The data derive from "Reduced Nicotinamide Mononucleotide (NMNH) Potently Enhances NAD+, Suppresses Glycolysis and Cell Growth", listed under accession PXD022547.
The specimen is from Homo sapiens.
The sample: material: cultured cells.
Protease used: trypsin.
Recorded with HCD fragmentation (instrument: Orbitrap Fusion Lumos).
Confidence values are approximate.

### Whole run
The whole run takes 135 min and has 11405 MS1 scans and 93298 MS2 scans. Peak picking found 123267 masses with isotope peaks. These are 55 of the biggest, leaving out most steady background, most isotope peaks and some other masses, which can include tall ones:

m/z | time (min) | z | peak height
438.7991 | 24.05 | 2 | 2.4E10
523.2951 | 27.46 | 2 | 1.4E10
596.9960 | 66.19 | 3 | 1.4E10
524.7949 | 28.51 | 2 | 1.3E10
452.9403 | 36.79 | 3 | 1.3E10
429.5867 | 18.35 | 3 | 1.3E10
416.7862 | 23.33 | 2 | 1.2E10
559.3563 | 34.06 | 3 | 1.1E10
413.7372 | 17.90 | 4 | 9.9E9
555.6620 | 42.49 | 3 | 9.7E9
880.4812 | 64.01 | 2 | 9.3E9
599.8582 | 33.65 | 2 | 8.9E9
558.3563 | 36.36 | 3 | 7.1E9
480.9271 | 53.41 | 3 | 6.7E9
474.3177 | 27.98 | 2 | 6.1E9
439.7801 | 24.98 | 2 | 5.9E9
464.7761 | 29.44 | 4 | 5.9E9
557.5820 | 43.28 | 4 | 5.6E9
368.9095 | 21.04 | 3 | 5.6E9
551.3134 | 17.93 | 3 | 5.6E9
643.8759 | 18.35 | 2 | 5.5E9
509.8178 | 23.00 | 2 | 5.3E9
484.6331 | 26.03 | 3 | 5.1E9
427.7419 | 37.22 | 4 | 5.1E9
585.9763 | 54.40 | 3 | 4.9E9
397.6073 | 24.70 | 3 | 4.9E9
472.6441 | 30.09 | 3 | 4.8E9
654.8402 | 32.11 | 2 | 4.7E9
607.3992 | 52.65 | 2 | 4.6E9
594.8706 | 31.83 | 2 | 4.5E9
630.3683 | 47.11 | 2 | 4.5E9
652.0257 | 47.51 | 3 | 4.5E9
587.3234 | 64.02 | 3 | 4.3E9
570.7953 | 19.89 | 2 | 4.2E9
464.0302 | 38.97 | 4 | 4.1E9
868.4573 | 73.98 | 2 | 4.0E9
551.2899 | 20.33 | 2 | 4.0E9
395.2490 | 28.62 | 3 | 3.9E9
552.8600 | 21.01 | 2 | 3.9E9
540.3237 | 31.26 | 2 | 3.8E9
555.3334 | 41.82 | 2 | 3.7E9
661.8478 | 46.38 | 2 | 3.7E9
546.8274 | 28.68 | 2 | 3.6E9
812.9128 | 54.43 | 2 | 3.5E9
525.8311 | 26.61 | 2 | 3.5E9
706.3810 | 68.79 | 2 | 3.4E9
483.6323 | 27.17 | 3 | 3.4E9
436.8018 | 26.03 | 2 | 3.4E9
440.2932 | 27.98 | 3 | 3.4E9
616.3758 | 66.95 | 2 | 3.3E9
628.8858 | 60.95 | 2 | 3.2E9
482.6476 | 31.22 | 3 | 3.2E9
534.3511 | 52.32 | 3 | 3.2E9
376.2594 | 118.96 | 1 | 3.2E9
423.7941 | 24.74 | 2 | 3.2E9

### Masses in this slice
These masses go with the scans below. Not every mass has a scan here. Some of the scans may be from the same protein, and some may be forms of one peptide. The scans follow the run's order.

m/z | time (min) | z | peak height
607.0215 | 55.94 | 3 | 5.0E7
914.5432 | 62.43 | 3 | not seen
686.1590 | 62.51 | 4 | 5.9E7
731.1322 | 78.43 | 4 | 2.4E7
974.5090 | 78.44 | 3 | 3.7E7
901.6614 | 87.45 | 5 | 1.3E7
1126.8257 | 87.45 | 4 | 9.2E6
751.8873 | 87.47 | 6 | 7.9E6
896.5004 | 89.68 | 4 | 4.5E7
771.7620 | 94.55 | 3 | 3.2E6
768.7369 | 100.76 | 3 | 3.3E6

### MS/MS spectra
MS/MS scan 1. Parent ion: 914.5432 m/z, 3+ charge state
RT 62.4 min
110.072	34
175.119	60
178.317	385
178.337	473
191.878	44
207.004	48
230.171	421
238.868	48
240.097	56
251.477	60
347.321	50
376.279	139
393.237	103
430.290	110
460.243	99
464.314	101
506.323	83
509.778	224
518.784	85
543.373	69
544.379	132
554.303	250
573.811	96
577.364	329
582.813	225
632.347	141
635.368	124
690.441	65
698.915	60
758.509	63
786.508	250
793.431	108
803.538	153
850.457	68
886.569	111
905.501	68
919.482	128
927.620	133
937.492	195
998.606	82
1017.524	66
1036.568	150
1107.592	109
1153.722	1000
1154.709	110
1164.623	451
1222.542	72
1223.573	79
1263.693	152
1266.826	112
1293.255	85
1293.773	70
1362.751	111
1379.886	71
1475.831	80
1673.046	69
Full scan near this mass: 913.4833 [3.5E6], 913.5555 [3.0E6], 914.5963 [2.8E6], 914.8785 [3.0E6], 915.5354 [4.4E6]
Proposed peptide: (+229.16)-YLEGTGSVAGVVLLPEGHK(+229.16)K(+229.16) (confidence 99%)
Assignments: 110.072: immonium H | 230.171: intact tag | 376.279: y1 | 393.237: b1 | 464.314: y4 2+ | 506.323: b2 | 577.364: y6 2+ | 635.368: b3 | 690.441: y8 2+ | 793.431: b5 | 850.457: b6 | 919.482: b7-H2O | 927.620: y4 | 937.492: b7 | 1036.568: b8 | 1107.592: b9 | 1153.722: y6 | 1164.623: b10 | 1263.693: b11 | 1266.826: y7 | 1362.751: b12 | 1379.886: y8 | 1475.831: b13

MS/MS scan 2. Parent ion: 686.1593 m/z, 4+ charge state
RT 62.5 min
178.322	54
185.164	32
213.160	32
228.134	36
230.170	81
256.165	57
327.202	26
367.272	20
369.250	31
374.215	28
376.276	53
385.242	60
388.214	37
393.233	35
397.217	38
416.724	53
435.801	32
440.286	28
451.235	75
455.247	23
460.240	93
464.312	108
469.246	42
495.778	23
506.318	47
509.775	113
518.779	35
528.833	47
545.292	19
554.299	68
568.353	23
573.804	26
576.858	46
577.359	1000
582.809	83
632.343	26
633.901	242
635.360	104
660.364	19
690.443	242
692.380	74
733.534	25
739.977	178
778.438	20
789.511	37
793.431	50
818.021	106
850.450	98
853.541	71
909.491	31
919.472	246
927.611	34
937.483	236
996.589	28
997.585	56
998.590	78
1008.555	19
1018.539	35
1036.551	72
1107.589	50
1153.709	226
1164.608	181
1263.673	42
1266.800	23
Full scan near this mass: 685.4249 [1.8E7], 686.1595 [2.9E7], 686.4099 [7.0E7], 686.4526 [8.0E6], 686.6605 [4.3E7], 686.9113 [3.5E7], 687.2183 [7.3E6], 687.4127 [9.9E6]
The same neutral mass as scan 1, in a different charge state and at about the same time. The peaks in common include that scan's b11, y1, y4, y4 2+, y6, y6 2+, y7 and y8 2+.
Proposed peptide: (+229.16)-YLEGTGSVAGVVLLPEGHK(+229.16)K(+229.16) (confidence 99%)
Assignments: 185.164: internal VL-CO | 213.160: internal VL | 228.134: internal VAG | 230.170: intact tag | 256.165: internal GVV | 327.202: internal VAGV | 367.272: y2 2+ | 369.250: internal GVVL | 376.276: y1 | 385.242: y6 3+ | 393.233: b1 | 435.801: y3 2+ | 464.312: y4 2+ | 506.318: b2 | 528.833: y5 2+ | 568.353: y6-H2O 2+ | 577.359: y6 2+ | 633.901: y7 2+ | 635.360: b3 | 690.443: y8 2+ | 692.380: b4 | 733.534: y2 | 739.977: y9 2+ | 778.438: internal PEGHK(+229.16) | 789.511: y10 2+ | 793.431: b5 | 818.021: y11 2+ | 850.450: b6 | 853.541: y12 2+ | 909.491: a7 | 919.472: b7-H2O | 927.611: y4 | 937.483: b7 | 1008.555: a8 | 1018.539: b8-H2O | 1036.551: b8 | 1107.589: b9 | 1153.709: y6 | 1164.608: b10 | 1263.673: b11 | 1266.800: y7

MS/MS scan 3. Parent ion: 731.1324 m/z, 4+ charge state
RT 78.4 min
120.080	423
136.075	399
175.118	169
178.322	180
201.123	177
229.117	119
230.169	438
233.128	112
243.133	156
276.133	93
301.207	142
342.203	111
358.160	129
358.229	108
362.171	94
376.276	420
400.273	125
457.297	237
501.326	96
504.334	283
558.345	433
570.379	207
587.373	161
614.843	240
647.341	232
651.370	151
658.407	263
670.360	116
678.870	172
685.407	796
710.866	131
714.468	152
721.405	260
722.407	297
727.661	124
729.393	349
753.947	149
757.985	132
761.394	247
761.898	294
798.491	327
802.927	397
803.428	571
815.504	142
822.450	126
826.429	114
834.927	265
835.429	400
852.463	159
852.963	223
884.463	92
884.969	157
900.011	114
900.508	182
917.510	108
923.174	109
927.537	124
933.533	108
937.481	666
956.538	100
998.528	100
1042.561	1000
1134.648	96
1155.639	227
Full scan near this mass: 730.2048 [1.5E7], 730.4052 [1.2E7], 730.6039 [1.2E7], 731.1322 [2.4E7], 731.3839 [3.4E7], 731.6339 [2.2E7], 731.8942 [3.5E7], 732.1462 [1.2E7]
Proposed peptide: (+229.16)-AVTGYTDPYTGQQISLFQAM(+15.99)QK(+229.16) (confidence 99%)
Assignments: 120.080: immonium F | 136.075: immonium Y | 230.169: intact tag | 301.207: b1 | 362.171: internal PYT | 376.276: y1 | 400.273: b2 | 501.326: b3 | 504.334: y2 | 558.345: b4 | 587.373: y3-CH4SO | 651.370: y3 | 658.407: y4-CH4SO | 721.405: b5 | 722.407: y4 | 803.428: y12-H2O 2+ | 822.450: b6 | 933.533: y6-CH4SO | 937.481: b7
Probably mixed in: (+229.16)-QVLDLEDLVFTQGSHFM(+15.99)ANK(+229.16)R, 4+, precursor 731.39. Ions: 175.118: y1 | 457.297: b2 | 570.379: b3 | 685.407: b4 | 798.491: b5 | 927.537: b6 | 1042.561: b7 | 1155.639: b8

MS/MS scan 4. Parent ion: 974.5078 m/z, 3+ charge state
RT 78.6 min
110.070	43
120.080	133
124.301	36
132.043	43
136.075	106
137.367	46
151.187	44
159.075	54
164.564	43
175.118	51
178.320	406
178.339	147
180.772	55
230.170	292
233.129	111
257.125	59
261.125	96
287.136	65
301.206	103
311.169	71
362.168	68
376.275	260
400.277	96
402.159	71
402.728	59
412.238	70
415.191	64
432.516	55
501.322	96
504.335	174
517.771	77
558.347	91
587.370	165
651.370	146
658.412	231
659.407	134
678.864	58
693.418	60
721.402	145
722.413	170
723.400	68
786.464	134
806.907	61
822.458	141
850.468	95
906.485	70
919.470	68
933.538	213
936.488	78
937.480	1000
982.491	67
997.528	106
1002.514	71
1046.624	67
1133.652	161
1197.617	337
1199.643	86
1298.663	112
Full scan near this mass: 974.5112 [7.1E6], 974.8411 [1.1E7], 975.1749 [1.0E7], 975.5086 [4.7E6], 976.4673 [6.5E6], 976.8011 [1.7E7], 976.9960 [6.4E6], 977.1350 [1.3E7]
The same neutral mass as scan 3, in a different charge state and at about the same time. The peaks in common include that scan's b4, b5, b6, b7, y1, y2, y3 and y4.
Proposed peptide: (+229.16)-AVTGYTDPYTGQQISLFQAM(+15.99)QK(+229.16) (confidence 99%)
Assignments: 120.080: immonium F | 136.075: immonium Y | 159.075: internal TG | 230.170: intact tag | 233.129: internal PY-CO | 257.125: internal QQ | 261.125: internal PY | 287.136: internal TGQ | 301.206: b1 | 376.275: y1 | 400.277: b2 | 415.191: internal TGQQ | 501.322: b3 | 504.335: y2 | 558.347: b4 | 587.370: y3-CH4SO | 651.370: y3 | 658.412: y4-CH4SO | 693.418: a5 | 721.402: b5 | 722.413: y4 | 786.464: y5-CH4SO | 822.458: b6 | 850.468: y5 | 919.470: b7-H2O | 933.538: y6-CH4SO | 937.480: b7 | 997.528: y6 | 1046.624: y7-CH4SO | 1133.652: y8-CH4SO | 1197.617: b9 | 1298.663: b10

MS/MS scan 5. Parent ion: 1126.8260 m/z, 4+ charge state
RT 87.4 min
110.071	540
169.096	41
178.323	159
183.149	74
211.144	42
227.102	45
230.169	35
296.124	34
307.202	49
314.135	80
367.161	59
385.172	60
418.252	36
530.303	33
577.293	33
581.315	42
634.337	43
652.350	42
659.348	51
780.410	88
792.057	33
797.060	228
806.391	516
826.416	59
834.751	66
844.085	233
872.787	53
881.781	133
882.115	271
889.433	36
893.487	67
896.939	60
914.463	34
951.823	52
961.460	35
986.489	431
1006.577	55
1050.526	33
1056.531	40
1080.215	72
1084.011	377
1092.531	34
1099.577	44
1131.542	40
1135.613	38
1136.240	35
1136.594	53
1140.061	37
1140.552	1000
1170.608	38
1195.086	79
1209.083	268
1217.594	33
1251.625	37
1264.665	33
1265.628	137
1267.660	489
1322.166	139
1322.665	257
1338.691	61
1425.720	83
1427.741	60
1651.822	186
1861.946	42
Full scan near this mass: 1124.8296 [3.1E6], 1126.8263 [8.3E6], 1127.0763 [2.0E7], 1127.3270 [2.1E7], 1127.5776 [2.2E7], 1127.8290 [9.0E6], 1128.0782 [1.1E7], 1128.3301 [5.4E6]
Proposed peptide: (+229.16)-TSYAQLLEEC(+57.02)PRDETSGLHLLPLPESAPALPTEEQVQR (confidence 99%)
Assignments: 110.071: immonium H | 169.096: internal AP | 183.149: internal LP-CO | 211.144: internal LP | 227.102: internal PE | 230.169: intact tag | 296.124: internal PES-H2O | 314.135: internal PES | 385.172: internal PESA | 418.252: b2 | 530.303: y4 | 577.293: y10-NH3 2+ | 581.315: b3 | 634.337: y11 2+ | 652.350: b4 | 659.348: y5 | 780.410: b5 | 806.391: b19 3+ | 826.416: y15 2+ | 844.085: b20 3+ | 881.781: b21 3+ | 882.115: b21 3+ isotope | 889.433: y7 | 893.487: b6 | 896.939: b13 2+ | 951.823: b23 3+ | 961.460: b14 2+ | 986.489: y8 | 1006.577: b7 | 1084.011: b17 2+ | 1099.577: y9 | 1131.542: b18-H2O 2+ | 1135.613: b8 | 1140.552: b18 2+ | 1170.608: y10 | 1209.083: b19 2+ | 1264.665: b9 | 1265.628: b20 2+ | 1267.660: y11 | 1322.166: b21 2+ | 1322.665: b21 2+ isotope | 1338.691: y12 | 1425.720: y13 | 1651.822: y15 | 1861.946: y17

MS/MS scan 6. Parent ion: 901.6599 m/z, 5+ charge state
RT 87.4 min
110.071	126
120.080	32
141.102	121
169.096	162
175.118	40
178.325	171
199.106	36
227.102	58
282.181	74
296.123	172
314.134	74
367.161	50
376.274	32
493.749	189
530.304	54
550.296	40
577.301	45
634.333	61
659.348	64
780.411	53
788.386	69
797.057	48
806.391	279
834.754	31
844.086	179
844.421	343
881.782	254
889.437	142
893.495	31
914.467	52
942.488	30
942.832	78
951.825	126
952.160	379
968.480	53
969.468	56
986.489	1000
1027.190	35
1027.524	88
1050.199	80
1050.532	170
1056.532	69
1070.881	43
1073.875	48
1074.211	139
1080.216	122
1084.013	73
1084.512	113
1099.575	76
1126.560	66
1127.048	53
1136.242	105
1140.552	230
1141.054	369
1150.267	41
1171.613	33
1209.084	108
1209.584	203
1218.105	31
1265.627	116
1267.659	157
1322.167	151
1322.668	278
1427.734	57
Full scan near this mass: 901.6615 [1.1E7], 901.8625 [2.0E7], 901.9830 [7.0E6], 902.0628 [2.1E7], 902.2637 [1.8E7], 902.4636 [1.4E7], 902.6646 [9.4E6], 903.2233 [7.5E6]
Same neutral mass as scan 5, at another charge and at about the same time. Shared peaks include that scan's b23 3+, y4, y5, y7, y8, y9, y11 and y11 2+.
Proposed peptide: (+229.16)-TSYAQLLEEC(+57.02)PRDETSGLHLLPLPESAPALPTEEQVQR (confidence 90%)
Assignments: 110.071: immonium H | 141.102: internal AP-CO | 169.096: internal AP | 175.118: y1 | 199.106: internal PT | 227.102: internal PE | 282.181: internal PAL | 296.123: internal PES-H2O | 314.134: internal PES | 493.749: y8 2+ | 530.304: y4 | 550.296: y9 2+ | 577.301: y10-NH3 2+ | 634.333: y11 2+ | 659.348: y5 | 780.411: b5 | 788.386: y6 | 806.391: b19 3+ | 844.086: b20 3+ | 844.421: b20 3+ isotope | 881.782: b21 3+ | 889.437: y7 | 893.495: b6 | 951.825: b23 3+ | 952.160: b23 3+ isotope | 968.480: y8-H2O | 969.468: y8-NH3 | 986.489: y8 | 1027.190: b25 3+ | 1027.524: b25 3+ isotope | 1084.013: b17 2+ | 1084.512: b17 2+ isotope | 1099.575: y9 | 1140.552: b18 2+ | 1141.054: b18 2+ isotope | 1209.084: b19 2+ | 1209.584: b19 2+ isotope | 1265.627: b20 2+ | 1267.659: y11 | 1322.167: b21 2+ | 1322.668: b21 2+ isotope

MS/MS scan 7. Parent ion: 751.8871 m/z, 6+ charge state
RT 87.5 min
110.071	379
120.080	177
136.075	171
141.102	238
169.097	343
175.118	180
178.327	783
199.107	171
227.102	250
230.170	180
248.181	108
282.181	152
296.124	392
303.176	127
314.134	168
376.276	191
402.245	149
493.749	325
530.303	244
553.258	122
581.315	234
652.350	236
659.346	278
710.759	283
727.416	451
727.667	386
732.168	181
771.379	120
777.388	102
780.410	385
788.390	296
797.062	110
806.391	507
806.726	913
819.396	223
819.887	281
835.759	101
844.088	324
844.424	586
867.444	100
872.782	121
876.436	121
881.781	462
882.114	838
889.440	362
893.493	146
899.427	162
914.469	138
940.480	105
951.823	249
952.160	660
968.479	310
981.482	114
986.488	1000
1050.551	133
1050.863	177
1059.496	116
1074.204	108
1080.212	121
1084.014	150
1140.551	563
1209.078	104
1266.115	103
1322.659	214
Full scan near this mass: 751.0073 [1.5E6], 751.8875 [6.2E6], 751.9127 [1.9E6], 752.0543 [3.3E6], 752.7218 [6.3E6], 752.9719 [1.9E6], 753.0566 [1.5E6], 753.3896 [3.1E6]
Proposed peptide: (+229.16)-TSYAQLLEEC(+57.02)PRDETSGLHLLPLPESAPALPTEEQVQR selected as M+2 (confidence 90%)
Assignments: 110.071: immonium H | 136.075: immonium Y | 141.102: internal AP-CO | 169.097: internal AP | 175.118: y1 | 199.107: internal PT | 227.102: internal PE | 230.170: intact tag | 282.181: internal PAL | 296.124: internal PES-H2O | 303.176: y2 | 314.134: internal PES | 402.245: y3 | 493.749: y8 2+ | 530.303: y4 | 553.258: internal PESAPA | 581.315: b3 | 652.350: b4 | 659.346: y5 | 780.410: b5 | 788.390: y6 | 806.391: b19 3+ | 806.726: b19 3+ isotope | 844.088: b20 3+ | 844.424: b20 3+ isotope | 881.781: b21 3+ | 882.114: b21 3+ isotope | 889.440: y7 | 893.493: b6 | 951.823: b23 3+ | 952.160: b23 3+ isotope | 968.479: y8-H2O | 986.488: y8 | 1084.014: b17 2+ | 1140.551: b18 2+ | 1209.078: b19 2+

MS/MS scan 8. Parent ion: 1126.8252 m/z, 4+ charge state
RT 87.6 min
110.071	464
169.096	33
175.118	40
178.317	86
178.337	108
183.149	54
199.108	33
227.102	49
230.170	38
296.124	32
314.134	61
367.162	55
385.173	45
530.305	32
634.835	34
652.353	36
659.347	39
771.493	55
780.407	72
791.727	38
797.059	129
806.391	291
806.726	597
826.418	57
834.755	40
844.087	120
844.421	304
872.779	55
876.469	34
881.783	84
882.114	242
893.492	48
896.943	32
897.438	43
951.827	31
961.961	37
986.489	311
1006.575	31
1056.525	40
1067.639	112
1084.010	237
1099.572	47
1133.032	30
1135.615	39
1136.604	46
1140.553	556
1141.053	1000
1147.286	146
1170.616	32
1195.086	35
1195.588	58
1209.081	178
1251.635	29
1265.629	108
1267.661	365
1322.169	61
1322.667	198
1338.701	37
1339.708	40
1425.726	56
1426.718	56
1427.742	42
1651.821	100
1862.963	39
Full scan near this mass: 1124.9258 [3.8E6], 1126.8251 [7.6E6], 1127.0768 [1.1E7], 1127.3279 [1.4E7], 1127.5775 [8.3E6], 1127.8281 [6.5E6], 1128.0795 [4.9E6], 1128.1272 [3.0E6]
The same precursor as scan 5 and at about the same time. Recurring here: that scan's y8, y9, y10, y11, y12, y13, y15 and y15 2+.
Proposed peptide: (+229.16)-TSYAQLLEEC(+57.02)PRDETSGLHLLPLPESAPALPTEEQVQR (confidence 99%)
Assignments: 110.071: immonium H | 169.096: internal AP | 175.118: y1 | 199.108: internal PT | 227.102: internal PE | 230.170: intact tag | 296.124: internal PES-H2O | 314.134: internal PES | 385.173: internal PESA | 530.305: y4 | 652.353: b4 | 659.347: y5 | 780.407: b5 | 806.391: b19 3+ | 806.726: b19 3+ isotope | 826.418: y15 2+ | 844.087: b20 3+ | 844.421: b20 3+ isotope | 876.469: b6-NH3 | 881.783: b21 3+ | 882.114: b21 3+ isotope | 893.492: b6 | 896.943: b13 2+ | 897.438: b13 2+ isotope | 951.827: b23 3+ | 986.489: y8 | 1006.575: b7 | 1084.010: b17 2+ | 1099.572: y9 | 1135.615: b8 | 1140.553: b18 2+ | 1141.053: b18 2+ isotope | 1170.616: y10 | 1209.081: b19 2+ | 1265.629: b20 2+ | 1267.661: y11 | 1322.169: b21 2+ | 1338.701: y12 | 1339.708: y12 isotope | 1425.726: y13 | 1426.718: y13 isotope | 1651.821: y15 | 1862.963: y33 2+

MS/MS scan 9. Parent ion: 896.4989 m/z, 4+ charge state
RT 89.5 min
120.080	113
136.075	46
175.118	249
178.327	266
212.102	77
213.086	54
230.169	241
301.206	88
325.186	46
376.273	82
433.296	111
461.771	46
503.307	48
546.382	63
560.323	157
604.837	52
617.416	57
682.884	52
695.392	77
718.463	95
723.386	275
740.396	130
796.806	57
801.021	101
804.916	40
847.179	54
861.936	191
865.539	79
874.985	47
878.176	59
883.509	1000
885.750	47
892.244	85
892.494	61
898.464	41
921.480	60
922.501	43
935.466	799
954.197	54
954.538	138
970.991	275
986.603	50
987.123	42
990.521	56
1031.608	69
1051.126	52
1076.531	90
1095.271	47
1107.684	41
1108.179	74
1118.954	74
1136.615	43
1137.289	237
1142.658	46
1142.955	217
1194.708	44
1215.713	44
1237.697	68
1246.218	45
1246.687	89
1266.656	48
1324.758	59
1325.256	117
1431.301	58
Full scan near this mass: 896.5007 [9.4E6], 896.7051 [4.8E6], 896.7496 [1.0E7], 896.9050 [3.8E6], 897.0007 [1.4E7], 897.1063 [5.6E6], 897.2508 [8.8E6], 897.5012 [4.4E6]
Proposed peptide: (+229.16)-ATTGYPDPYGGEK(+229.16)LALFQAIGK(+229.16)EVVDR (confidence 90%)
Assignments: 120.080: immonium F | 136.075: immonium Y | 175.118: y1 | 213.086: internal PD | 230.169: intact tag | 301.206: b1 | 503.307: b3 | 560.323: b4 | 695.392: a5 | 723.386: b5 | 796.806: y18 3+ | 883.509: y20 3+ | 892.244: parent-NH3 4+ | 892.494: parent-NH3 4+ isotope | 898.464: b13 2+ | 935.466: b7 | 954.197: y22 3+ | 954.538: y22 3+ isotope | 990.521: b15 2+ | 1031.608: y7 | 1194.708: y18 2+ | 1215.713: y9 | 1324.758: y20 2+ | 1325.256: y20 2+ isotope

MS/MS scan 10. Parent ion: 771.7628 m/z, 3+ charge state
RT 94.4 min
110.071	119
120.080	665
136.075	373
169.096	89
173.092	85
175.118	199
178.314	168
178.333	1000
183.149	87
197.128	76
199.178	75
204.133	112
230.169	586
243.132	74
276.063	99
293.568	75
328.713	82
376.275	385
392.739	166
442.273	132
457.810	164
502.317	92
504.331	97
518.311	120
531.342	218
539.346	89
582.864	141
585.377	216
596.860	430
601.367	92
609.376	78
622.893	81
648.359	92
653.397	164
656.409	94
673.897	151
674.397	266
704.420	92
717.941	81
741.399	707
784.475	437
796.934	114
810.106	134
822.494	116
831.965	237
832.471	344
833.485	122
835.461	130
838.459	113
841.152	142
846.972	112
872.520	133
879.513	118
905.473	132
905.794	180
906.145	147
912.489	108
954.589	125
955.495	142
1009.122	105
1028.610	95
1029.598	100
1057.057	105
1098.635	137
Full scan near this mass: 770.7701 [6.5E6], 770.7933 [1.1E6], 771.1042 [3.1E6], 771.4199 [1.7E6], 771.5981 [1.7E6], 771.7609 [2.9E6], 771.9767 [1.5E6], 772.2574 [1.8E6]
Proposed peptide: (+229.16)-LLEAQVASGFLVDPLNNQR (confidence 90%)
Assignments: 120.080: immonium F | 175.118: y1 | 230.169: intact tag | 585.377: b3 | 656.409: b4 | 741.399: y6 | 784.475: b5 | 954.589: b7 | 955.495: y8 | 1098.635: b9

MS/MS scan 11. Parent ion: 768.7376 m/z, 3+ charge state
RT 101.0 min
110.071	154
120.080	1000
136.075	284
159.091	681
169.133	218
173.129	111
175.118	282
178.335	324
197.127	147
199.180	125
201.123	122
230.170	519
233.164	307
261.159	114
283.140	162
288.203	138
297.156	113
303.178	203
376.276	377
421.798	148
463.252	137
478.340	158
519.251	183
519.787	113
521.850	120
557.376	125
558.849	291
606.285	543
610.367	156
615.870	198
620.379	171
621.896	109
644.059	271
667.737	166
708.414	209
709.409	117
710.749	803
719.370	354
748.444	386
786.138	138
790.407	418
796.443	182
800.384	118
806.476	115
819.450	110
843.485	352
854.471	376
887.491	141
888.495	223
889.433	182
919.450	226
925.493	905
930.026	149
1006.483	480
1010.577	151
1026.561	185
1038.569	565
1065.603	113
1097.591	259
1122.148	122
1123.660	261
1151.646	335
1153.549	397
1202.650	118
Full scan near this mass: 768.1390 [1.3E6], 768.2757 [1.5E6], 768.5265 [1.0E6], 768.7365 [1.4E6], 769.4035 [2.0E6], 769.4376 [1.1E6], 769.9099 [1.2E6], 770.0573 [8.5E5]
Proposed peptide: GRPVSLWELLFSEAISSEQR (confidence 99%)
Assignments: 120.080: immonium F | 159.091: immonium W | 169.133: internal PV-CO | 173.129: internal SL-CO | 175.118: y1 | 197.127: internal PV | 201.123: internal SL | 233.164: internal LF-CO | 261.159: internal LF | 303.178: y2 | 463.252: b8 2+ | 519.251: y4 | 519.787: b9 2+ | 606.285: y5 | 610.367: b6 | 719.370: y6 | 790.407: y7 | 796.443: b7 | 919.450: y8 | 925.493: b8 | 1006.483: y9 | 1010.577: a9 | 1038.569: b9 | 1123.660: a10 | 1151.646: b10 | 1153.549: y10

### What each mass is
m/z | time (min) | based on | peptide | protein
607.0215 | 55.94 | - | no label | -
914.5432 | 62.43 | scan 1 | (+229.16)-YLEGTGSVAGVVLLPEGHK(+229.16)K(+229.16) | EPPK1
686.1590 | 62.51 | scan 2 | (+229.16)-YLEGTGSVAGVVLLPEGHK(+229.16)K(+229.16) | EPPK1
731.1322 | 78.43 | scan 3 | (+229.16)-AVTGYTDPYTGQQISLFQAM(+15.99)QK(+229.16) | EPPK1
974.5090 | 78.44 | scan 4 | (+229.16)-AVTGYTDPYTGQQISLFQAM(+15.99)QK(+229.16) | EPPK1
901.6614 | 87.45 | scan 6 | (+229.16)-TSYAQLLEEC(+57.02)PRDETSGLHLLPLPESAPALPTEEQVQR | EPPK1
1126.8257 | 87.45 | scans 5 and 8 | (+229.16)-TSYAQLLEEC(+57.02)PRDETSGLHLLPLPESAPALPTEEQVQR | EPPK1
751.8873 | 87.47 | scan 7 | (+229.16)-TSYAQLLEEC(+57.02)PRDETSGLHLLPLPESAPALPTEEQVQR selected as M+2 | EPPK1
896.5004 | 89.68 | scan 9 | (+229.16)-ATTGYPDPYGGEK(+229.16)LALFQAIGK(+229.16)EVVDR | EPPK1
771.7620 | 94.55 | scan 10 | (+229.16)-LLEAQVASGFLVDPLNNQR | EPPK1
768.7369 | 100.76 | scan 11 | GRPVSLWELLFSEAISSEQR | EPPK1

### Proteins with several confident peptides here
- Scans 1, 2, 3, 4, 5, 6, 7, 8, 9, 10 and 11: 6 peptides of Epiplakin (EPPK1, P58107). These scans cover residues 118-144, 280-299, 505-524, 687-708, 1093-1130 and 1279-1297 of its 5088 residues.